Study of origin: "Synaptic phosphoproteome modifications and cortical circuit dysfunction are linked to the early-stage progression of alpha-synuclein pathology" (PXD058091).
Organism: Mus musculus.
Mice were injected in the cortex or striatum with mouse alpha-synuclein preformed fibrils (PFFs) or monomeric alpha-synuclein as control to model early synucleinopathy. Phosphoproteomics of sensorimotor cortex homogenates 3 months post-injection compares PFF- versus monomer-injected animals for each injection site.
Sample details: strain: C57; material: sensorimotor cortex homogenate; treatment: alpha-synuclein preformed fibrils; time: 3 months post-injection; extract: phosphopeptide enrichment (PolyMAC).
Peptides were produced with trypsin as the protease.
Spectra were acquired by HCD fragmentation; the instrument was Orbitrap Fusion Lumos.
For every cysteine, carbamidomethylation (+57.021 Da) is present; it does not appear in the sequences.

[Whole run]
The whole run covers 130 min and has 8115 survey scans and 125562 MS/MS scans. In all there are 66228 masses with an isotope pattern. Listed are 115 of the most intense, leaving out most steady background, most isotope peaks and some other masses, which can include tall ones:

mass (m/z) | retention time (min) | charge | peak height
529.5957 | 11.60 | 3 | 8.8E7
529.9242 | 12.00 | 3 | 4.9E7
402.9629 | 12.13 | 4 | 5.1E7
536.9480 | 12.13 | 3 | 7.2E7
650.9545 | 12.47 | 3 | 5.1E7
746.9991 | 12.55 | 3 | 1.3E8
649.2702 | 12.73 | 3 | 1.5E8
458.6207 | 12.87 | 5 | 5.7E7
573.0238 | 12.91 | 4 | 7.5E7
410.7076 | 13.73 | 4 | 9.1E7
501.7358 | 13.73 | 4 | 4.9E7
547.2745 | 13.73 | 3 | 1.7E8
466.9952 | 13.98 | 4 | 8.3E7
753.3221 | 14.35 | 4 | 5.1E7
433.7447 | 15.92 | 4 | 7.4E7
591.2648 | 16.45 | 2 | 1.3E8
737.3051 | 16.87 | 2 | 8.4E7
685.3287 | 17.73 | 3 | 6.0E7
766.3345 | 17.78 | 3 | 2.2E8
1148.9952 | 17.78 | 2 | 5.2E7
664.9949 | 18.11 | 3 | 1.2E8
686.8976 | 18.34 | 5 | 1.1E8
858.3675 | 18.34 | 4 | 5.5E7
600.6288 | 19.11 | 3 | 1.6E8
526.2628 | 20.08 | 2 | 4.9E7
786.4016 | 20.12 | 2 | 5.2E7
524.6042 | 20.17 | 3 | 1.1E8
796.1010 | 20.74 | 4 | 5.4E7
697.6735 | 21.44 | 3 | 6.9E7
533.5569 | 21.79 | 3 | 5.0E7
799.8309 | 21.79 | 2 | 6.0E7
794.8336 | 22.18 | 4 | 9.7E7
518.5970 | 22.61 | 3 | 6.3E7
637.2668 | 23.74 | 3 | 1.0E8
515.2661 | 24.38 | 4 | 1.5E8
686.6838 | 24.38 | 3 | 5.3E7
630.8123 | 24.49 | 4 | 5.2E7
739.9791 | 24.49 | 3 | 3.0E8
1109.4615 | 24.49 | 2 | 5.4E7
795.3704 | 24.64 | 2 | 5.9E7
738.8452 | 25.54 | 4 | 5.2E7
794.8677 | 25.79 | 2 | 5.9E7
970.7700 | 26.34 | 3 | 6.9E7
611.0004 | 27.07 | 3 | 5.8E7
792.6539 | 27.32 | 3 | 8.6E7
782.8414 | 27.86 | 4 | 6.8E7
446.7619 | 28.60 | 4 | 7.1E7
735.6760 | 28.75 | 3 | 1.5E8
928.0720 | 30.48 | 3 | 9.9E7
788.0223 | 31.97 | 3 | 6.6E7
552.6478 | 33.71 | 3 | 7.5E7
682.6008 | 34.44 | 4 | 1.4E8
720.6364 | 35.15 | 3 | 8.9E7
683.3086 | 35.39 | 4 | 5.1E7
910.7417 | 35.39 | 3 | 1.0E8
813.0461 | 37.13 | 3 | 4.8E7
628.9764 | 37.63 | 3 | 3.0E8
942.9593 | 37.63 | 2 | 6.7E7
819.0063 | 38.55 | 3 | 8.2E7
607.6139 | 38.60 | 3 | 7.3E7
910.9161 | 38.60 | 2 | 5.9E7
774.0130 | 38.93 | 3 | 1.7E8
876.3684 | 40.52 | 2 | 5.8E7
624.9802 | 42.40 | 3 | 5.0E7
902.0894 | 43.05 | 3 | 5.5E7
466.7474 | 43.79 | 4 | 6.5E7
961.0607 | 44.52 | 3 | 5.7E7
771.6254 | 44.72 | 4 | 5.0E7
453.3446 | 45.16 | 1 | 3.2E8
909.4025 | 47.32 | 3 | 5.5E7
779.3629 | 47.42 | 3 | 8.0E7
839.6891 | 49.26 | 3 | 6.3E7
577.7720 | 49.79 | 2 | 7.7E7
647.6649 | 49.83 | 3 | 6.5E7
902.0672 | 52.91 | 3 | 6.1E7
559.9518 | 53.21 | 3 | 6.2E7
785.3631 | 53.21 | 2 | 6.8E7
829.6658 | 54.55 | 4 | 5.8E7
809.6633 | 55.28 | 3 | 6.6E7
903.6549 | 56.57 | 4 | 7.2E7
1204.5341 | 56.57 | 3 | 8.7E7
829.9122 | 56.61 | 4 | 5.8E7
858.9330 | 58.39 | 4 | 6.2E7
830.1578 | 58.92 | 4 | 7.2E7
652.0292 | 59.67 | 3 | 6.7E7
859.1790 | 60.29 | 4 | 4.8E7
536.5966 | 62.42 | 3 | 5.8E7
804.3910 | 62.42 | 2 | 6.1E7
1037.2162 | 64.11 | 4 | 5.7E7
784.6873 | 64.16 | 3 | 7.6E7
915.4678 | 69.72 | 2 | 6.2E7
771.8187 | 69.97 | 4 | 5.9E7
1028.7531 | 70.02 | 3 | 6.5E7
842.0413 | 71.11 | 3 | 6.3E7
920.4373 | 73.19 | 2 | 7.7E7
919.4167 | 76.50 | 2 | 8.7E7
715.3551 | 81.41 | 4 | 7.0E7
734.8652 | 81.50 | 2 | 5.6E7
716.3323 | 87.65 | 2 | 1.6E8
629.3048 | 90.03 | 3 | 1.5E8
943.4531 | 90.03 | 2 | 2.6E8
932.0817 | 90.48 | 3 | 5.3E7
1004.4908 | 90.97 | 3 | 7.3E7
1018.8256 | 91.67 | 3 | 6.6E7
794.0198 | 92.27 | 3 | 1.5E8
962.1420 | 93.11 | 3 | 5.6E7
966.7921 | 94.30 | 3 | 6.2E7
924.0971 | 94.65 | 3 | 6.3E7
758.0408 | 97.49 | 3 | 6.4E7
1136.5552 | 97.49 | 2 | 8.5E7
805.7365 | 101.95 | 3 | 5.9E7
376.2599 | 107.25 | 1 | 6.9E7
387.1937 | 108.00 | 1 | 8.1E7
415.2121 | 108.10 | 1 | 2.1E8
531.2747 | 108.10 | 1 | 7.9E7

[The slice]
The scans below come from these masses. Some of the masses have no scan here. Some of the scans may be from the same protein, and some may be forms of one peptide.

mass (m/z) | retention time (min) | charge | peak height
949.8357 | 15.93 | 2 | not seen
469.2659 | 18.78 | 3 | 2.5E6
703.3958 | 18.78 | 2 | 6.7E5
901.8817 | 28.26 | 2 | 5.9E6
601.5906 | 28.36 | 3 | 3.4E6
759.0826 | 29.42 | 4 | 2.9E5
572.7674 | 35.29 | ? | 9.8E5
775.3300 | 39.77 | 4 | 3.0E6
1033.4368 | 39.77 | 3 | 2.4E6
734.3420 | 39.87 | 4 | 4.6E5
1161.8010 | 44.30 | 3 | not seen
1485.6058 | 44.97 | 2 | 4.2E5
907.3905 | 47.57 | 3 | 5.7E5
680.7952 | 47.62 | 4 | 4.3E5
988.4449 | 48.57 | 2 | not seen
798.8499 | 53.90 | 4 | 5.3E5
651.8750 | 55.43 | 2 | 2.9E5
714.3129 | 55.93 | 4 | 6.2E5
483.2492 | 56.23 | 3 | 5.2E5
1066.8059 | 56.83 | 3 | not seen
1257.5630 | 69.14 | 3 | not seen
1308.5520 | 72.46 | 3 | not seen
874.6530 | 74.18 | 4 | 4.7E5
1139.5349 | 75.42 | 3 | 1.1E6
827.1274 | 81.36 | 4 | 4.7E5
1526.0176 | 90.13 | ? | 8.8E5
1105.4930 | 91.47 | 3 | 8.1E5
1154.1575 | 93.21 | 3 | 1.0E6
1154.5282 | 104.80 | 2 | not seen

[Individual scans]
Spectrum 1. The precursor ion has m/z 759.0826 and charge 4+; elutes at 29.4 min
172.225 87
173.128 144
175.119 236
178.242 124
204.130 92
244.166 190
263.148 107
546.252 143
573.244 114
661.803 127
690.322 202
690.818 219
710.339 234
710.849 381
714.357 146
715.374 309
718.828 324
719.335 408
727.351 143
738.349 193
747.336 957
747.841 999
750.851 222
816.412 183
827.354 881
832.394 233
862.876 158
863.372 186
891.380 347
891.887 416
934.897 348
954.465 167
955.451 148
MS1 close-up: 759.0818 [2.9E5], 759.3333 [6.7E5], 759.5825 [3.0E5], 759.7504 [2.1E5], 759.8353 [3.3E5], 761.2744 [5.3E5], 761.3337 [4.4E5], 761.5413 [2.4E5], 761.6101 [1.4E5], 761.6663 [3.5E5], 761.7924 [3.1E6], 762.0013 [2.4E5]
Assigned peaks: y1 (175.119), y15^2 (661.803), y16^2 (690.322), y17^2 (718.828), y18^2 (747.336), y19^2 (827.354), y20^2 (862.876), y21^2 (891.380), y22^2 (934.897), b13^2 (690.818), y8-17 (714.357), b7-17 (863.372), b9-98 (954.465), y17^2 iso1 (719.335), y18^2 iso1 (747.841), y21^2 iso1 (891.887)
Candidate: LQDS[+79.9663]RSLDGLSGACGGGGSSSSGETGAGGGRR
Posterior probability: 0.45
Alternatives: LQDSRS[+79.9663]LDGLSGACGGGGSSSSGETGAGGGRR (0.40)
Source protein: BLOC-1-related complex subunit 6 (Borcs6, Q9D6W8)

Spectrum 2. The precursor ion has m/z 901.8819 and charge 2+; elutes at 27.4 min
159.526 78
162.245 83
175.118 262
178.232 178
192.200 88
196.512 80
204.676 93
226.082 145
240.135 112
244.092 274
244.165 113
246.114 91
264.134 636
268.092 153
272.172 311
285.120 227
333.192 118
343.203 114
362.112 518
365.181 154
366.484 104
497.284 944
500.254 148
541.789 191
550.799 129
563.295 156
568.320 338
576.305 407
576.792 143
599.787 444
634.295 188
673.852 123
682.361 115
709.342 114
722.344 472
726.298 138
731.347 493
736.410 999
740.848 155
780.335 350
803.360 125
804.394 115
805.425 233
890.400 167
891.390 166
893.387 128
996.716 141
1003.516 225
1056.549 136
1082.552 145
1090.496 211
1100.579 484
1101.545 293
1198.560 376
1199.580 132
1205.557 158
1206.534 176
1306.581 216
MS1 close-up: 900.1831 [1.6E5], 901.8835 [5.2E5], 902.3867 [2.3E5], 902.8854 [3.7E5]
Assigned peaks: y1 (175.118), y2 (272.172), y4 (497.284), y5 (568.320), y7 (736.410), y11 (1198.560), y11^2 (599.787), y14^2 (780.335), b2 (244.092), y8-98 (805.425), y11-98 (1100.579), y11-98^2 (550.799), y12-98^2 (634.295), y14-98^2 (731.347), b2-18 (226.082), internal PAA (240.135), internal PPS[+79.9663] (362.112)
Candidate: ENPPS[+79.9663]PPTS[+79.9663]PAAPQPR
Posterior probability: 0.98
Alternatives: none
Source protein: Swi5-dependent recombination DNA repair protein 1 homolog (Sfr1, Q8BP27)

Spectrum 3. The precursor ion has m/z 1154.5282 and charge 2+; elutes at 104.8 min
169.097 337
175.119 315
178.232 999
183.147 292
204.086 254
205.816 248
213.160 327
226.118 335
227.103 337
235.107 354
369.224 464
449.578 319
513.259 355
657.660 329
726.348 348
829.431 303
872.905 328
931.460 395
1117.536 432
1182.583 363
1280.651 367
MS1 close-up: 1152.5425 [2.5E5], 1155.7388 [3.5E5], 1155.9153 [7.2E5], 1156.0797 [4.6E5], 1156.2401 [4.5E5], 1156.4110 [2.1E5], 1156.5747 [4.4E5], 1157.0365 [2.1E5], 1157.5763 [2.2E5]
Assigned peaks: -
Candidate: no peptide assigned

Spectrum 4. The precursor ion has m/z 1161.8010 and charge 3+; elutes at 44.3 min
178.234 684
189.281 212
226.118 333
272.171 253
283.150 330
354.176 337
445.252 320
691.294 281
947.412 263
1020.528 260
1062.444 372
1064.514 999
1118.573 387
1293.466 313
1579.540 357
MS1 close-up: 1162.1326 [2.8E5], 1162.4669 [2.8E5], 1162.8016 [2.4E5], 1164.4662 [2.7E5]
Assigned peaks: y5 (445.252), y9 (947.412), y10 (1062.444), y15 (1579.540), b7 (691.294), b3-98 (283.150), internal PQQ (354.176)
Candidate: RGS[+79.9663]PGGVEM[+15.9949]NVELPQQEGDDDDDEDEEAAAGR
Posterior probability: 0.60
Alternatives: none of these (0.40)
Source protein: BLOC-1-related complex subunit 6 (Borcs6, Q9D6W8), if the peptide is right

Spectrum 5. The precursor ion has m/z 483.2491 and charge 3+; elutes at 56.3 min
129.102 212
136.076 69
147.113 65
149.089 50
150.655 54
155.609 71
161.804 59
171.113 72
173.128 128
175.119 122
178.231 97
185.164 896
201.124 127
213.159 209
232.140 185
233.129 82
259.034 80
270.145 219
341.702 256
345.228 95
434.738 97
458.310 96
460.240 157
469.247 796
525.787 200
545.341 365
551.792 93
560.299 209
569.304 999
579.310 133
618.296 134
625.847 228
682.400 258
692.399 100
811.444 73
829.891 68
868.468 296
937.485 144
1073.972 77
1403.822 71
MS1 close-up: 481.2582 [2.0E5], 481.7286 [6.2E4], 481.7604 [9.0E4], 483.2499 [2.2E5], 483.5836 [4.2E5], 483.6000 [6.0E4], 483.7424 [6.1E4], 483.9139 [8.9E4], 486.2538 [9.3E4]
Assigned peaks: y1 (175.119), y2 (232.140), y3 (345.228), y4 (458.310), y5 (545.341), y6 (682.400), y6^2 (341.702), y7 (811.444), y8 (868.468), y8^2 (434.738), y11^2 (618.296), b2 (213.159), y9-98 (937.485), y9-98^2 (469.247), y10-98^2 (525.787), y11-98^2 (569.304), y12-98^2 (625.847), a2 (185.164), internal IG (171.113), internal IS-28 (173.128), internal IS (201.124)
Candidate: VISLS[+79.9663]GEHSIIGR
Posterior probability: 0.99
Alternatives: none
Source protein: Superoxide dismutase [Cu-Zn] (Sod1, P08228)

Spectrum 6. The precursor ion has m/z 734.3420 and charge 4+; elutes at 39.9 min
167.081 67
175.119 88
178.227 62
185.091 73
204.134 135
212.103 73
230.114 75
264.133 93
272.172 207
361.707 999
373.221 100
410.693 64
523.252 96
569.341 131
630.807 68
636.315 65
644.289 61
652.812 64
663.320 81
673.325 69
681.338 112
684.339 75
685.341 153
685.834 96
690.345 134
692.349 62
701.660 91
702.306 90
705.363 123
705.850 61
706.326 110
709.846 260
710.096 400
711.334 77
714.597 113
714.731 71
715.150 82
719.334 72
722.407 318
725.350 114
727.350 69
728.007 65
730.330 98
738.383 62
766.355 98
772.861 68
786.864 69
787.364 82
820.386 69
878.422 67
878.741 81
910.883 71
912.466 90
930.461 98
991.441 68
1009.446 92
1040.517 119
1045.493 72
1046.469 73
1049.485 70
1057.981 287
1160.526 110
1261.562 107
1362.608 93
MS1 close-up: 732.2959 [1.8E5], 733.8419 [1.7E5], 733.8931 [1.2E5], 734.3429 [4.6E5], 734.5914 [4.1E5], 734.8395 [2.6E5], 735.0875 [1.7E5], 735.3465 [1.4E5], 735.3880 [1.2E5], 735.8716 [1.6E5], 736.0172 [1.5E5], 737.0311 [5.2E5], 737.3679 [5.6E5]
Assigned peaks: y2 (204.134), y8 (930.461), y9 (1045.493), y9^2 (523.252), y10 (1160.526), y11 (1261.562), y12 (1362.608), y18^2 (1009.446), y19^2 (1057.981), b6 (719.334), b7 (820.386), b7^2 (410.693), b13^2 (730.330), b14^2 (786.864), b19^2 (1046.469), y8-18 (912.466), y19-17^2 (1049.485), b6-17 (702.306), b7-98 (722.407), b7-98^2 (361.707), b13-98^2 (681.338), precursor-98^4 (709.846), precursor-98^4 iso1 (710.096), b14^2 iso1 (787.364)
Candidate: RAPT[+79.9663]RGTPPWSDGLTTDDSERPQEGK
Posterior probability: 0.65
Alternatives: RAPTRGT[+79.9663]PPWSDGLTTDDSERPQEGK (0.25)
Source protein: Rab-like protein 6 (Rabl6, Q5U3K5)

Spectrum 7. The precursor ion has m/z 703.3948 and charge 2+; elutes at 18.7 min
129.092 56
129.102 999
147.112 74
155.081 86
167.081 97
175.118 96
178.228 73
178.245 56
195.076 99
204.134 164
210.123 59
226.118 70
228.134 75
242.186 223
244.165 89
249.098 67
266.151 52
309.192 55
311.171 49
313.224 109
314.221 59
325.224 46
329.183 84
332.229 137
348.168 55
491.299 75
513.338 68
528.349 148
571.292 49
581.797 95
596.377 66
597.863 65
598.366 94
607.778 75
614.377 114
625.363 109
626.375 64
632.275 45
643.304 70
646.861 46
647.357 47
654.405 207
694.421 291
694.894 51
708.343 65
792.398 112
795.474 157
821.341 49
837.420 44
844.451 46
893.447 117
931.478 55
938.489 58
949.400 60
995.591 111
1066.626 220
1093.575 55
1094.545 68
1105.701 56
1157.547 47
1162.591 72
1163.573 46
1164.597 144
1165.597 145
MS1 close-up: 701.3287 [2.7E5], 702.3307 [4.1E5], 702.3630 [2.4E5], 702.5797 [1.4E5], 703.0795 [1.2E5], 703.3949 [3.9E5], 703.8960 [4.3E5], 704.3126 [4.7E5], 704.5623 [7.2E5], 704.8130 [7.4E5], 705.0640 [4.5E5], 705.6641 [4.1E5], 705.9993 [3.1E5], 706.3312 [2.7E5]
Assigned peaks: y1 (147.112), y2 (204.134), y3 (332.229), y5 (528.349), y7 (792.398), y8 (893.447), y11 (1164.597), b2 (242.186), b3 (313.224), b5 (513.338), y1-18 (129.102), y8-98 (795.474), y10-98 (995.591), y11-98 (1066.626), y12-98^2 (597.863), b6-18 (596.377), precursor-98^2 (654.405), internal PVK (325.224), y12-98^2 iso1 (598.366), y11 iso1 (1165.597)
Candidate: LKATVTPS[+79.9663]PVKGK
Posterior probability: 0.99
Alternatives: none
Source protein: Nuclear ubiquitous casein and cyclin-dependent kinase substrate 1 (Nucks1, Q80XU3)

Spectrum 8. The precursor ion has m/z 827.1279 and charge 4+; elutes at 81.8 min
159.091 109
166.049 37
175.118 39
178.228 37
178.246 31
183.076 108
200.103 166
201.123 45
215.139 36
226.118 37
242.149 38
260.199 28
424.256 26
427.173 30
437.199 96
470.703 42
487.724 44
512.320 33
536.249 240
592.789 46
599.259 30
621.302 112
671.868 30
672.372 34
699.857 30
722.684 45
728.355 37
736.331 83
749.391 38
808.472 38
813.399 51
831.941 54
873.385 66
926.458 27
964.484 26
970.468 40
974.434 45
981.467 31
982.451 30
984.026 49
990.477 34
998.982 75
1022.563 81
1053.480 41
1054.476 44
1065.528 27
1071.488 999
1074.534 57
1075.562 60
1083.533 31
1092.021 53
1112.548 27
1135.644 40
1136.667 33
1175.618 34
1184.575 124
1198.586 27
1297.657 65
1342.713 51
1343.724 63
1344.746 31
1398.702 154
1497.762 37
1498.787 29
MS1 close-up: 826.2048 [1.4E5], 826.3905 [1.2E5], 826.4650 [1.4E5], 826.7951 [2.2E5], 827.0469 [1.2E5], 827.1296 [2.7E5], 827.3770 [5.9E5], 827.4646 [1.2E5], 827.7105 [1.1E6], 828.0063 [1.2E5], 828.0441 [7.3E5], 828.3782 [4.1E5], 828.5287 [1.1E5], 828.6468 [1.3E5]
Assigned peaks: -
Candidate: none found

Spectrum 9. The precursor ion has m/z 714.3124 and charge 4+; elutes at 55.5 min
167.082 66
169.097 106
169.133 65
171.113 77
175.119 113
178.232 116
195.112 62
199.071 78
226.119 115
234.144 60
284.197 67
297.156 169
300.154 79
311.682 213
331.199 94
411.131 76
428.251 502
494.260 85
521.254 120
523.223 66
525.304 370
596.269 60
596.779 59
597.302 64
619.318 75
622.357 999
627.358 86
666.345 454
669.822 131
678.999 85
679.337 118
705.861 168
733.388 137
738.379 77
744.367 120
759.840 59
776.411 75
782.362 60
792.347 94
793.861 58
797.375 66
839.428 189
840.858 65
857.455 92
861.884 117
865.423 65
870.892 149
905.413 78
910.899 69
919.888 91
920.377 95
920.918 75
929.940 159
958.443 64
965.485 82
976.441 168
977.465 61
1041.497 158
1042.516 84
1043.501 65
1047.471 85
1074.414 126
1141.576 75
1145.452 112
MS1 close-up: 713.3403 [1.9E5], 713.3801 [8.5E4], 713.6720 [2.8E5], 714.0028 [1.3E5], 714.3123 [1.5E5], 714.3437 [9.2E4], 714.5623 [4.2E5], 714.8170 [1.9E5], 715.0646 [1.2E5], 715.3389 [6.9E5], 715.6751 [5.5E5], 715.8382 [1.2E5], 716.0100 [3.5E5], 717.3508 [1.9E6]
Assigned peaks: y2 (234.144), y3 (331.199), y4 (428.251), y5 (525.304), y6 (622.357), y6^2 (311.682), b6 (744.367), b7 (857.455), y7-17 (733.388), b9-98 (1041.497), b9-98^2 (521.254), b16-98^2 (919.888), internal PA (169.097), internal PP (195.112), internal QP (226.119), internal PAQ (297.156), internal PVRED (597.302)
Candidate: FPVREDLS[+79.9663]DVTDEDT[+79.9663]GPAQPPPPSK
Posterior probability: 0.50
Alternatives: FPVREDLS[+79.9663]DVT[+79.9663]DEDTGPAQPPPPSK (0.40)
Source protein: Rab-like protein 6 (Rabl6, Q5U3K5)

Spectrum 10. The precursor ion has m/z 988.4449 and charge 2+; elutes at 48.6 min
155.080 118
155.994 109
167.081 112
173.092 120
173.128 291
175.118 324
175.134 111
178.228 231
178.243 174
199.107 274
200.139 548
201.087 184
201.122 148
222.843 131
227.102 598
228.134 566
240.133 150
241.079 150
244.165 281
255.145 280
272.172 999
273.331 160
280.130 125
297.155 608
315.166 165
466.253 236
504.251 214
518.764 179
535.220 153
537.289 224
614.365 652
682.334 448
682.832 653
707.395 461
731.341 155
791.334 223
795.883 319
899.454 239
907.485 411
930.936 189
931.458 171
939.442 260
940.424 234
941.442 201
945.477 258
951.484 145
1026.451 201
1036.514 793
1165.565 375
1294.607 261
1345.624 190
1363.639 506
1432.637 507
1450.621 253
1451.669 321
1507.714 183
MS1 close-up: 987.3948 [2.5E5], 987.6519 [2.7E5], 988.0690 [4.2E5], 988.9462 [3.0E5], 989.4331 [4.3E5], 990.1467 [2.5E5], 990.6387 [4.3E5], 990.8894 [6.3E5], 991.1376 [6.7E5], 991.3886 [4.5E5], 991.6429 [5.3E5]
Assigned peaks: y1 (175.118), y2 (272.172), y4 (466.253), y5 (537.289), y7 (707.395), y9 (907.485), y10 (1036.514), y10^2 (518.764), y11 (1165.565), y12 (1294.607), b2 (228.134), b3 (315.166), y2-17 (255.145), y13-98 (1363.639), b3-18 (297.155), a2 (200.139), precursor-98^2 (939.442), internal EA-28 (173.092), internal IS-28 (173.128), internal EA (201.087), internal IS (201.122)
Candidate: NISLSS[+79.9663]EEEAEGLAGHPR
Posterior probability: 0.55
Alternatives: NISLS[+79.9663]SEEEAEGLAGHPR (0.40)
Source protein: Rab-like protein 6 (Rabl6, Q5U3K5)

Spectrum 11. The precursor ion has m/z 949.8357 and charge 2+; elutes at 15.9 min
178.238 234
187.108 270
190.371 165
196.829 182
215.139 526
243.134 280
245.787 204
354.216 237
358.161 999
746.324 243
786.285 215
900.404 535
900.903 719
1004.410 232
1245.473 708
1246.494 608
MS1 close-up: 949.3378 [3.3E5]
Assigned peaks: y10 (1245.473)
Candidate: NS[+79.9663]QEDSEDS[+79.9663]EEKDVK
Posterior probability: 0.40
Alternatives: NSQEDS[+79.9663]EDS[+79.9663]EEKDVK (0.15); NS[+79.9663]QEDS[+79.9663]EDSEEKDVK (0.05); none of these (0.40)
Source protein: Nuclear ubiquitous casein and cyclin-dependent kinase substrate 1 (Nucks1, Q80XU3), if the peptide is right

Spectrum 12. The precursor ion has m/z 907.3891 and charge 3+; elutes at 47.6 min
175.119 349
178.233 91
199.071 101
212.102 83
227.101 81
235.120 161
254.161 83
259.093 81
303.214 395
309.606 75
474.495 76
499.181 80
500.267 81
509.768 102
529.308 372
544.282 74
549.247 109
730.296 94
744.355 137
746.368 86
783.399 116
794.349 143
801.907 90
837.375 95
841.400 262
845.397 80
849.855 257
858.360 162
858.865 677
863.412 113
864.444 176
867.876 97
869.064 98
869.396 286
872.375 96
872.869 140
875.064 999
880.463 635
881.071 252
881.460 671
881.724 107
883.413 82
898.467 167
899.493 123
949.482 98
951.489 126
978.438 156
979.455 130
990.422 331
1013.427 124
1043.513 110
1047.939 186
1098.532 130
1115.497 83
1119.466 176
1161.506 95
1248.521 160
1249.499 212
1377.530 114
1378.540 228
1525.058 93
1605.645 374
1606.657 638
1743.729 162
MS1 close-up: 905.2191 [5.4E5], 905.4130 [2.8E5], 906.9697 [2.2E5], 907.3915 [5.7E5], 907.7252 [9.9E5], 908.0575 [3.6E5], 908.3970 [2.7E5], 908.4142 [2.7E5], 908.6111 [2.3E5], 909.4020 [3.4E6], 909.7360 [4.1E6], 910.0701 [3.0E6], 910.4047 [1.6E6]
Assigned peaks: y1 (175.119), y2 (303.214), y4 (529.308), y8 (978.438), y9 (1115.497), b6 (744.355), b8 (990.422), b9 (1119.466), b10 (1248.521), b11 (1377.530), b13 (1605.645), y7-98 (783.399), y8-98 (880.463), y9-18^2 (549.247), b2-18 (199.071), b4-17^2 (235.120), b7-17 (858.360), y8-98 iso1 (881.460), b13 iso1 (1606.657)
Candidate: [+42.0106]-SSLREEMDEEELDHPNAS[+79.9663]PEKR
Posterior probability: 0.99
Alternatives: none
Source protein: Isoform 2 of Putative pre-mRNA-splicing factor ATP-dependent RNA helicase DHX32 (Dhx32, Q8BZS9-2)

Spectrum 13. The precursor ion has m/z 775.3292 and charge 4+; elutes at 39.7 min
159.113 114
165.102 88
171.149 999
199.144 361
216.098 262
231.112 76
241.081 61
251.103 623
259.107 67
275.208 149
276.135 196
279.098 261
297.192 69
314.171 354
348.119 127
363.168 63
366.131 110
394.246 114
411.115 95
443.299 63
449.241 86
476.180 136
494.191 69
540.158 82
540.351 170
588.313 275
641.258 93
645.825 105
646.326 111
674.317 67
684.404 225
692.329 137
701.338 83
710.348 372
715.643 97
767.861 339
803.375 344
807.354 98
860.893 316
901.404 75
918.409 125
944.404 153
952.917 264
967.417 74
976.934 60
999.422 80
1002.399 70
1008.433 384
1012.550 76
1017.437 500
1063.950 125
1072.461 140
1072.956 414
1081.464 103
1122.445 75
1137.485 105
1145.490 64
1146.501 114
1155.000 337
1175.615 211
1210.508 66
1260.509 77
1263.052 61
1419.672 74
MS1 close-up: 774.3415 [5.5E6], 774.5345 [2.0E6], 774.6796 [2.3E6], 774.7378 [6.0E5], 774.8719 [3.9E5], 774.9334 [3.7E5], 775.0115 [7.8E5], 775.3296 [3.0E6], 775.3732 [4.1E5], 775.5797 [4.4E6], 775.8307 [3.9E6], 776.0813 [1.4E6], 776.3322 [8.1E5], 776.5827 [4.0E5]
Assigned peaks: y2 (275.208), y4 (443.299), y5 (540.351), y7 (684.404), y10 (1012.550), y11 (1175.615), y11^2 (588.313), y12^2 (645.825), y13 (1419.672), y13^2 (710.348), y14^2 (767.861), y15^2 (803.375), y16^2 (860.893), y17^2 (918.409), b2 (199.144), b3 (314.171), b6 (692.329), y13-18^2 (701.338), y18-98^2 (952.917), y19-98^2 (1017.437), y20-98^2 (1081.464), y21-98^2 (1155.000), b6-18 (674.317), a2 (171.149), internal SQ (216.098), internal YS (251.103), internal QF (276.135), internal DY (279.098), internal PAK (297.192), internal DYS-18 (348.119), internal SQF (363.168), internal DYS (366.131), internal PPAK (394.246), internal DYSQ (494.191), y12^2 iso1 (646.326)
Candidate: VVDYSQFQES[+79.9663]DDADEDYGRDSGPPAKK
Posterior probability: 0.99
Alternatives: none
Source protein: Nuclear ubiquitous casein and cyclin-dependent kinase substrate 1 (Nucks1, Q80XU3)

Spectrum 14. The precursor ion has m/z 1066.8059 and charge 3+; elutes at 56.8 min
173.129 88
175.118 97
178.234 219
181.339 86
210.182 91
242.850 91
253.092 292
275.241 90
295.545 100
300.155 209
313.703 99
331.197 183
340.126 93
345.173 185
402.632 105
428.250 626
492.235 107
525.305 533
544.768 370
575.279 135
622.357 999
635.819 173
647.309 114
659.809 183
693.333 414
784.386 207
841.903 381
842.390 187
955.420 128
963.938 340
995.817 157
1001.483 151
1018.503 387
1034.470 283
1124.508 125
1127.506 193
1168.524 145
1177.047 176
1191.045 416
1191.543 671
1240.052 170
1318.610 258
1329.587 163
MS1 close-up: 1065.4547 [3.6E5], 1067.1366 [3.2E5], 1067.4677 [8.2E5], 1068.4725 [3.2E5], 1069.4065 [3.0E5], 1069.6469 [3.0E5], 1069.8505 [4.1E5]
Assigned peaks: y3 (331.197), y4 (428.250), y5 (525.305), y6 (622.357), b3 (345.173), b4 (492.235), b9^2 (544.768), b11-98^2 (635.819), b12-98^2 (693.333), b16-98^2 (955.420), b22-98^2 (1240.052)
Candidate: MGRFPVREDLS[+79.9663]DVT[+79.9663]DEDTGPAQPPPPSK
Posterior probability: 0.50
Alternatives: MGRFPVREDLS[+79.9663]DVTDEDT[+79.9663]GPAQPPPPSK (0.35)
Source protein: Rab-like protein 6 (Rabl6, Q5U3K5)

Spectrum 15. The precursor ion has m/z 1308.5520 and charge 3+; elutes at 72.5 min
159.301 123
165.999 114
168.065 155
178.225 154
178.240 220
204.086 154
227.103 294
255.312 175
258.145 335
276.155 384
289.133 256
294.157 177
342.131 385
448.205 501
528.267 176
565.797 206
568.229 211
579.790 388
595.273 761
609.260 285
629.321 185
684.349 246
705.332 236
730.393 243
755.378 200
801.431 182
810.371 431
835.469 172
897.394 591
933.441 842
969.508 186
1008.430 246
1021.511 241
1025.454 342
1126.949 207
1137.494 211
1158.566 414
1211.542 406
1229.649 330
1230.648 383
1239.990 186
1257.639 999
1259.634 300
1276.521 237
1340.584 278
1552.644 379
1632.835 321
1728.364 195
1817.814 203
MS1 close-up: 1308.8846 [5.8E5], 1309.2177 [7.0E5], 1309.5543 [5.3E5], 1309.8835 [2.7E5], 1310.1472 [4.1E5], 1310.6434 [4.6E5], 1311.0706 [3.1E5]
Assigned peaks: y2 (276.155), y4 (448.205), y5 (595.273), y7 (810.371), y8 (897.394), y9 (1025.454), y10 (1211.542), y11 (1340.584), y13 (1552.644), b2 (289.133), b7 (730.393), b8 (801.431), b10 (1021.511), b11 (1158.566), b11^2 (579.790), b12 (1257.639), b12^2 (629.321), y2-18 (258.145), y6-18 (705.332), y9-17 (1008.430), b21-98^2 (1137.494), a12 (1229.649), internal PE (227.103), internal GHV (294.157), internal PED (342.131), internal PEPED (568.229), a12 iso1 (1230.648)
Candidate: KCTIAGVAYGHVPEPEDYGCS[+79.9663]PDEWQSSQFGDEK
Posterior probability: 0.90
Alternatives: none
Source protein: Phospholipid-transporting ATPase IA (Atp8a1, P70704)

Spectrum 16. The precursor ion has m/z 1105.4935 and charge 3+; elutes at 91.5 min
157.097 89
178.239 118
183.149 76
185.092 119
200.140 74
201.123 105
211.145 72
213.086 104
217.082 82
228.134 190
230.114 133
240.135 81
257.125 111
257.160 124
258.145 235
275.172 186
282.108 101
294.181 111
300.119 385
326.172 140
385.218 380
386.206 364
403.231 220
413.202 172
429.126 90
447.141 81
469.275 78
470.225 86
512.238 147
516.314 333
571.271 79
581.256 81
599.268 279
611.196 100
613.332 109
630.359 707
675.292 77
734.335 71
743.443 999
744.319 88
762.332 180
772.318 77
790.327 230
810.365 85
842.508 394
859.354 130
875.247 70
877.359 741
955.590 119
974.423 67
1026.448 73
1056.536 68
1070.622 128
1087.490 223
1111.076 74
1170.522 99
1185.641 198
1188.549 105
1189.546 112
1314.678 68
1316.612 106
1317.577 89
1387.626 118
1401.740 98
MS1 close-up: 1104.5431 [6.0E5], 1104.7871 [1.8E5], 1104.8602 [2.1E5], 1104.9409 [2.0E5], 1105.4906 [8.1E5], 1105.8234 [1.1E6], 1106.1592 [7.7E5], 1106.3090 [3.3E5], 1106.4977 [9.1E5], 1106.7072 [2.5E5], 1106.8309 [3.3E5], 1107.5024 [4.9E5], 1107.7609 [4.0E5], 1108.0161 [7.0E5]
Assigned peaks: y2 (275.172), y3 (403.231), y4 (516.314), y5 (630.359), y6 (743.443), y7 (842.508), y8 (955.590), y9 (1070.622), y10 (1185.641), y11 (1314.678), y12 (1401.740), b2 (185.092), b3 (300.119), b4 (413.202), b5 (470.225), b6 (599.268), b7 (762.332), b8 (877.359), b9 (974.423), b10 (1087.490), b11 (1188.549), b12 (1316.612), b13 (1387.626), y2-18 (257.160), y2-17 (258.145), y3-18 (385.218), y3-17 (386.206), y5-17 (613.332), b3-18 (282.108), b6-18 (581.256), b7-18 (744.319), b8-18 (859.354), b11-18 (1170.522), a2 (157.097), a6 (571.271), a7 (734.335), internal PL-28 (183.149), internal LN-28 (200.140), internal PL (211.145), internal PD (213.086), internal ES (217.082), internal LN (228.134), internal TQ (230.114), internal QQ (257.125), internal PDL (326.172), internal LNLQ (469.275), internal PDLGE (512.238), b11 iso1 (1189.546)
Candidate: SPDLGEYDPLTQADS[+79.9663]DESEDDLVLNLQQK
Posterior probability: 0.75
Alternatives: SPDLGEYDPLTQADSDES[+79.9663]EDDLVLNLQQK (0.25)
Source protein: Protein FAM234B (Fam234b, Q8BYI8)

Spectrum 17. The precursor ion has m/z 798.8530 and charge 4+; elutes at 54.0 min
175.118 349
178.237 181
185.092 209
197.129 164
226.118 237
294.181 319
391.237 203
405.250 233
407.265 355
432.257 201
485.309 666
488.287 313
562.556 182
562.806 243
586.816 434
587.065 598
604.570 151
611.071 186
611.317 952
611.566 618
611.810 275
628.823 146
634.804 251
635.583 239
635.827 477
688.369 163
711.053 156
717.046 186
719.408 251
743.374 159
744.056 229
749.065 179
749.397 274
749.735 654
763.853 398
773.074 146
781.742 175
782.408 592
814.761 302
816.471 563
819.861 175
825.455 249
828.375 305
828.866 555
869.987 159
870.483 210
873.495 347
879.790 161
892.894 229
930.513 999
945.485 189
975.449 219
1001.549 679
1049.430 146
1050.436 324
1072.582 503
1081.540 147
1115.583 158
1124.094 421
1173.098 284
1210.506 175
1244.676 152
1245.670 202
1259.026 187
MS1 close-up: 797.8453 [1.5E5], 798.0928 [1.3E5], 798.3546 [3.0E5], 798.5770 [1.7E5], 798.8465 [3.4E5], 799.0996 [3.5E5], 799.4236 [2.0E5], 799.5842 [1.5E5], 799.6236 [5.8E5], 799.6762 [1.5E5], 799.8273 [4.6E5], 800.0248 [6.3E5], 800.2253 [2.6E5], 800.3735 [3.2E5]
Assigned peaks: y1 (175.118), y3 (432.257), y10^2 (634.804), y12^2 (763.853), y13^2 (828.375), y14^2 (892.894), y13-17^2 (819.861), y17-18^2 (1049.430), b9-18 (816.471)
Candidate: TAPPVLPTGY[+79.9663]DSEEEEESRPMSYDEKR
Posterior probability: 0.35
Alternatives: T[+79.9663]APPVLPTGYDSEEEEESRPMSYDEKR (0.10); TAPPVLPTGYDS[+79.9663]EEEEESRPMSYDEKR (0.10); none of these (0.45)
Source protein: Bromodomain-containing protein 2 (Brd2, Q7JJ13), if the peptide is right

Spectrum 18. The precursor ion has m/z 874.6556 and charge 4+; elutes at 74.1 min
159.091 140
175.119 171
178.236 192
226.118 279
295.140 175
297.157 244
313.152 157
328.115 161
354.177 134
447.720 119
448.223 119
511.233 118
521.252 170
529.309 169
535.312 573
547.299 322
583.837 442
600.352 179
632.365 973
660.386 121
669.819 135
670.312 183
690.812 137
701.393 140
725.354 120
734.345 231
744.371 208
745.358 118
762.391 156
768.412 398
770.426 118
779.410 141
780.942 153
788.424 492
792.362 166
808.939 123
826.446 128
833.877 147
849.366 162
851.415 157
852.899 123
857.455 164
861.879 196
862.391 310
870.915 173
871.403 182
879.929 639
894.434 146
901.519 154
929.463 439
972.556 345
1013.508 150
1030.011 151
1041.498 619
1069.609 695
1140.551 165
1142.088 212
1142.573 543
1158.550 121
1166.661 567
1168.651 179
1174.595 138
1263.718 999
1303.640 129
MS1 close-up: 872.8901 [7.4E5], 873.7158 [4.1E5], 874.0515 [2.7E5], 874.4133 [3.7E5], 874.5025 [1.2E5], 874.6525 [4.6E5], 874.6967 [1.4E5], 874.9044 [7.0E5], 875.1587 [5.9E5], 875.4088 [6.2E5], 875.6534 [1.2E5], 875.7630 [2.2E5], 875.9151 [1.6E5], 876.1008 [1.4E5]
Assigned peaks: y1 (175.119), y5 (547.299), y6 (660.386), y9 (972.556), y10 (1069.609), y10^2 (535.312), y11 (1166.661), y11^2 (583.837), y12 (1263.718), y12^2 (632.365), y16^2 (808.939), b6 (744.371), b7 (857.455), b11^2 (670.312), y20-98^2 (1030.011), b9-98 (1041.498), b9-98^2 (521.252), b10-98 (1140.551), internal QP (226.118), internal PAQ (297.157), internal GPAQ (354.177)
Candidate: FPVREDLS[+79.9663]DVTDEDT[+79.9663]GPAQPPPPSKLPGAFR
Posterior probability: 0.65
Alternatives: FPVREDLS[+79.9663]DVT[+79.9663]DEDTGPAQPPPPSKLPGAFR (0.20)
Source protein: Rab-like protein 6 (Rabl6, Q5U3K5)

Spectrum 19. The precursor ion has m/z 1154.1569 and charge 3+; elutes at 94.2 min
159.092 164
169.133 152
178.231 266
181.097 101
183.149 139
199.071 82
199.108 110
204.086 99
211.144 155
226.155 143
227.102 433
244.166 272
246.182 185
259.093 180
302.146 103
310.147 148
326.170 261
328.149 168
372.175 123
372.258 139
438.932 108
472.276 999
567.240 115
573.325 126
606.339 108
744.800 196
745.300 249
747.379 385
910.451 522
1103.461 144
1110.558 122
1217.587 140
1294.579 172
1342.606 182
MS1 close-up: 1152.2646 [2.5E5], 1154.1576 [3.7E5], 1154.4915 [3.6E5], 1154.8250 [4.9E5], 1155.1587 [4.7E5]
Assigned peaks: y2 (246.182), y4 (472.276), y5 (573.325), y7 (747.379), y8 (910.451), y10 (1110.558), y13-17^2 (745.300), internal PEV (326.170), internal PET (328.149), internal EEL (372.175)
Candidate: IGFPETAEEELEEIAS[+79.9663]ENS[+79.9663]DSIYSSTPEVK
Posterior probability: 0.20
Alternatives: IGFPET[+79.9663]AEEELEEIASENS[+79.9663]DSIYSSTPEVK (0.15); IGFPET[+79.9663]AEEELEEIAS[+79.9663]ENSDSIYSSTPEVK (0.15); none of these (0.50)
Source protein: Serine-threonine kinase receptor-associated protein (Strap, Q9Z1Z2), if the peptide is right

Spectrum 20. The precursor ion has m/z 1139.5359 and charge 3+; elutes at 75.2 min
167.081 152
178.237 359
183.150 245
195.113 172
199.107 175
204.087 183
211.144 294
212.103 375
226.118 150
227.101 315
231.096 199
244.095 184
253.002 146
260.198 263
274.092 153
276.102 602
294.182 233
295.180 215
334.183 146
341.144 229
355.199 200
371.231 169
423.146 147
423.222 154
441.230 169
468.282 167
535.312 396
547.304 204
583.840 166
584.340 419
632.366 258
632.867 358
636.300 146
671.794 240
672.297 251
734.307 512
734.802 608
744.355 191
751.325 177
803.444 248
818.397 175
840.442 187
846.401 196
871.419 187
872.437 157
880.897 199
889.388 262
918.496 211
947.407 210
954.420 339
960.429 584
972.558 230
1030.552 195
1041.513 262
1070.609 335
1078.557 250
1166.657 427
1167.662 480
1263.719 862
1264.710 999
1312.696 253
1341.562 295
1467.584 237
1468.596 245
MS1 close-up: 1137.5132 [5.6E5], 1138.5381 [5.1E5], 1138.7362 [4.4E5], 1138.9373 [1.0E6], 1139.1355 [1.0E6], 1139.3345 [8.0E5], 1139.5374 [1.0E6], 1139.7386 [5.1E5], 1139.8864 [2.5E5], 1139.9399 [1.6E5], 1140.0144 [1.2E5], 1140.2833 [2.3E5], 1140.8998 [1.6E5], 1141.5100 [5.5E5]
Assigned peaks: y5 (547.304), y9 (972.558), y10^2 (535.312), y11 (1166.657), y11^2 (583.840), y12 (1263.719), y12^2 (632.366), b6 (744.355), b7-17 (840.442), b9-98 (1041.513), y11^2 iso1 (584.340), y12^2 iso1 (632.867), y11 iso1 (1167.662)
Candidate: FPVREDLS[+79.9663]DVTDEDTGPAQPPPPSKLPGAFR picked at isotope +1
Posterior probability: 0.30
Alternatives: FPVREDLS[+79.9663]DVTDEDTGPAQ[+0.9840]PPPPSKLPGAFR (0.25); none of these (0.45)
Source protein: Rab-like protein 6 (Rabl6, Q5U3K5), if the peptide is right

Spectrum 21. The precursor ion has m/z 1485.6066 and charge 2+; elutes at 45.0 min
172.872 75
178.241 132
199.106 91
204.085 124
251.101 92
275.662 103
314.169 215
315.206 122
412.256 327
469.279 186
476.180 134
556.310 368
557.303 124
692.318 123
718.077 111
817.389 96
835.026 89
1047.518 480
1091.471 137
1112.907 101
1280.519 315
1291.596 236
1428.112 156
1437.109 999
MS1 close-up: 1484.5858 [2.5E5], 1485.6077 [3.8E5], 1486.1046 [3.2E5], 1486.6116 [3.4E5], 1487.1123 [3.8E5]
Against scan 13, this peptide measures about 128.09 Da lighter. The peaks in common include that scan's b3 and b6. Moved by the same mass: that scan's y4 to 315.206 (y3 here), y5 to 412.256 (y4 here), y7 to 556.310 (y6 here), y11 to 1047.518 (y10 here), y13 to 1291.596 (y12 here).
Assigned peaks: y3 (315.206), y4 (412.256), y5 (469.279), y6 (556.310), y10 (1047.518), y12 (1291.596), b3 (314.169), b6 (692.318), b11-98 (1280.519), internal YS (251.101)
Candidate: VVDYSQFQES[+79.9663]DDADEDYGRDSGPPAK
Posterior probability: 0.70
Alternatives: VVDYS[+79.9663]QFQESDDADEDYGRDSGPPAK (0.15); none of these (0.15)
Source protein: Nuclear ubiquitous casein and cyclin-dependent kinase substrate 1 (Nucks1, Q80XU3)

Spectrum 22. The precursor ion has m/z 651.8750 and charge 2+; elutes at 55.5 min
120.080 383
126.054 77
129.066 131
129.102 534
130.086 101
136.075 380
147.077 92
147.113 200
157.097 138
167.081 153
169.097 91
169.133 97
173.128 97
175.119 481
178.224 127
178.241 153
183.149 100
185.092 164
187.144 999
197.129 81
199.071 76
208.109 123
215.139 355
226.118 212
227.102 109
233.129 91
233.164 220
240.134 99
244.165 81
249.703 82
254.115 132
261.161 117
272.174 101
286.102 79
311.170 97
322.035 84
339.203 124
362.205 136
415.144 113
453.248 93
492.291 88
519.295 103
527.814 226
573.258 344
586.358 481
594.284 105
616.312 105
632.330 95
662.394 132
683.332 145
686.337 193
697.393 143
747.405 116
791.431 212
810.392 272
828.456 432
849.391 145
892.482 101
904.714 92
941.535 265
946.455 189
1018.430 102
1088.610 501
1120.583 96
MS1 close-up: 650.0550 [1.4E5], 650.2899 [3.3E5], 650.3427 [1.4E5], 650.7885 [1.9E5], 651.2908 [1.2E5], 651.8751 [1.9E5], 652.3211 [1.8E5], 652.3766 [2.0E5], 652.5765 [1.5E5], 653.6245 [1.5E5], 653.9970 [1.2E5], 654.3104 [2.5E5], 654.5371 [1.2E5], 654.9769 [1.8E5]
Assigned peaks: y1 (147.113), y5 (586.358), y7 (828.456), y8 (941.535), y9 (1088.610), b2 (215.139), b3 (362.205), y1-18 (129.102), y1-17 (130.086), y6-17 (697.393), b2-18 (197.129), a2 (187.144), internal PQL (339.203), internal INQP (453.248), imm. F (120.080)
Candidate: TIFINQPQLTK
Posterior probability: 0.99
Alternatives: none
Source protein: Phospholipid-transporting ATPase IA (Atp8a1, P70704)

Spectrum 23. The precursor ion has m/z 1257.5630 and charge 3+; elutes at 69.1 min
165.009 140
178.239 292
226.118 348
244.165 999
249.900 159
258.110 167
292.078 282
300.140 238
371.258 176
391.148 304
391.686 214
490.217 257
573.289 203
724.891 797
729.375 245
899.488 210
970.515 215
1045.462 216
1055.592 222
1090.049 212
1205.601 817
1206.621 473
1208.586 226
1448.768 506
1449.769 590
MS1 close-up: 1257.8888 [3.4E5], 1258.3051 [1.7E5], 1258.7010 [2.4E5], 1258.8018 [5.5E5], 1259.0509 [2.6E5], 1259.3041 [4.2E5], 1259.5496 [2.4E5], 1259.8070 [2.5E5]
Assigned peaks: y2 (244.165), y7 (729.375), y9 (899.488), y10 (970.515), y15 (1448.768), y15^2 (724.891), y15 iso1 (1449.769)
Candidate: VETPGTEEEEEEEEAS[+79.9663]PLQEPPGQVAGIVSSPDPK
Posterior probability: 0.40
Alternatives: VET[+79.9663]PGTEEEEEEEEASPLQEPPGQVAGIVSSPDPK (0.15); none of these (0.45)
Source protein: Solute carrier family 52, riboflavin transporter, member 2 (Slc52a2, Q9D8F3), if the peptide is right

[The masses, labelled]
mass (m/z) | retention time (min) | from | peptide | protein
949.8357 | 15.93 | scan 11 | NS[+79.9663]QEDSEDS[+79.9663]EEKDVK (only a guess) | Nucks1, if the peptide is right
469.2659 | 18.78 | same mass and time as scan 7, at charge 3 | LKATVTPS[+79.9663]PVKGK | Nucks1
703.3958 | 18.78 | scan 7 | LKATVTPS[+79.9663]PVKGK | Nucks1
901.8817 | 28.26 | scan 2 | ENPPS[+79.9663]PPTS[+79.9663]PAAPQPR | Sfr1
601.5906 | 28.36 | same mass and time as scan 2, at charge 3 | ENPPS[+79.9663]PPTS[+79.9663]PAAPQPR | Sfr1
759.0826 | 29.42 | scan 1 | LQDS[+79.9663]RSLDGLSGACGGGGSSSSGETGAGGGRR (site uncertain) | Borcs6
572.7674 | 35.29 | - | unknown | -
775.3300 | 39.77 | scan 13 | VVDYSQFQES[+79.9663]DDADEDYGRDSGPPAKK | Nucks1
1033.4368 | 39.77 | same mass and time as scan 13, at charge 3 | VVDYSQFQES[+79.9663]DDADEDYGRDSGPPAKK | Nucks1
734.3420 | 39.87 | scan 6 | RAPT[+79.9663]RGTPPWSDGLTTDDSERPQEGK (site uncertain) | Rabl6
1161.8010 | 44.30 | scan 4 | RGS[+79.9663]PGGVEM[+15.9949]NVELPQQEGDDDDDEDEEAAAGR (uncertain) | Borcs6, if the peptide is right
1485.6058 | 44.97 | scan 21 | VVDYSQFQES[+79.9663]DDADEDYGRDSGPPAK (site uncertain) | Nucks1
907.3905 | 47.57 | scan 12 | [+42.0106]-SSLREEMDEEELDHPNAS[+79.9663]PEKR | Dhx32
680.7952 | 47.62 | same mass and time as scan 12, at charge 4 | [+42.0106]-SSLREEMDEEELDHPNAS[+79.9663]PEKR | Dhx32
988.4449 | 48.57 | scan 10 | NISLSS[+79.9663]EEEAEGLAGHPR (site uncertain) | Rabl6
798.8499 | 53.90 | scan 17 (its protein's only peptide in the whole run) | TAPPVLPTGY[+79.9663]DSEEEEESRPMSYDEKR (only a guess) | Brd2, if the peptide is right (rests on one peptide)
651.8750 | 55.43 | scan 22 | TIFINQPQLTK | Atp8a1
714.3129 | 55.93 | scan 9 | FPVREDLS[+79.9663]DVTDEDT[+79.9663]GPAQPPPPSK (site uncertain) | Rabl6
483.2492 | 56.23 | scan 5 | VISLS[+79.9663]GEHSIIGR | Sod1
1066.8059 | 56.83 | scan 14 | MGRFPVREDLS[+79.9663]DVT[+79.9663]DEDTGPAQPPPPSK (site uncertain) | Rabl6
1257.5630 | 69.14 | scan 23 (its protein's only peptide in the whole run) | VETPGTEEEEEEEEAS[+79.9663]PLQEPPGQVAGIVSSPDPK (only a guess) | Slc52a2, if the peptide is right (rests on one peptide)
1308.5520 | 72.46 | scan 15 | KCTIAGVAYGHVPEPEDYGCS[+79.9663]PDEWQSSQFGDEK | Atp8a1
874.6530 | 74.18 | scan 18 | FPVREDLS[+79.9663]DVTDEDT[+79.9663]GPAQPPPPSKLPGAFR (site uncertain) | Rabl6
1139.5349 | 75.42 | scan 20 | FPVREDLS[+79.9663]DVTDEDTGPAQPPPPSKLPGAFR picked at isotope +1 (only a guess) | Rabl6, if the peptide is right
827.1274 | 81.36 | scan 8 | unknown | -
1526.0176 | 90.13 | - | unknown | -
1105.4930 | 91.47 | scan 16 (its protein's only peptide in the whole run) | SPDLGEYDPLTQADS[+79.9663]DESEDDLVLNLQQK (site uncertain) | Fam234b (rests on one peptide)
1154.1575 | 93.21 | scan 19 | IGFPETAEEELEEIAS[+79.9663]ENS[+79.9663]DSIYSSTPEVK (only a guess) | Strap, if the peptide is right
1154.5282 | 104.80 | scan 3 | unknown | -

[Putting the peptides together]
- Scans 6, 9, 10, 14 and 18: 5 peptides of Rab-like protein 6 (Rabl6, Q5U3K5). These scans cover residues 478-495, 520-545 and 584-617 of its 725 residues. Scan 20 may belong here too.
- Scans 7, 13 and 21: 3 peptides of Nuclear ubiquitous casein and cyclin-dependent kinase substrate 1 (Nucks1, Q80XU3). These scans cover residues 10-36 and 174-186 of its 234 residues. Scan 11 may belong here too.
- Scans 15 and 22: 2 peptides of Phospholipid-transporting ATPase IA (Atp8a1, P70704). These scans cover residues 38-48 and 423-456 of its 1164 residues.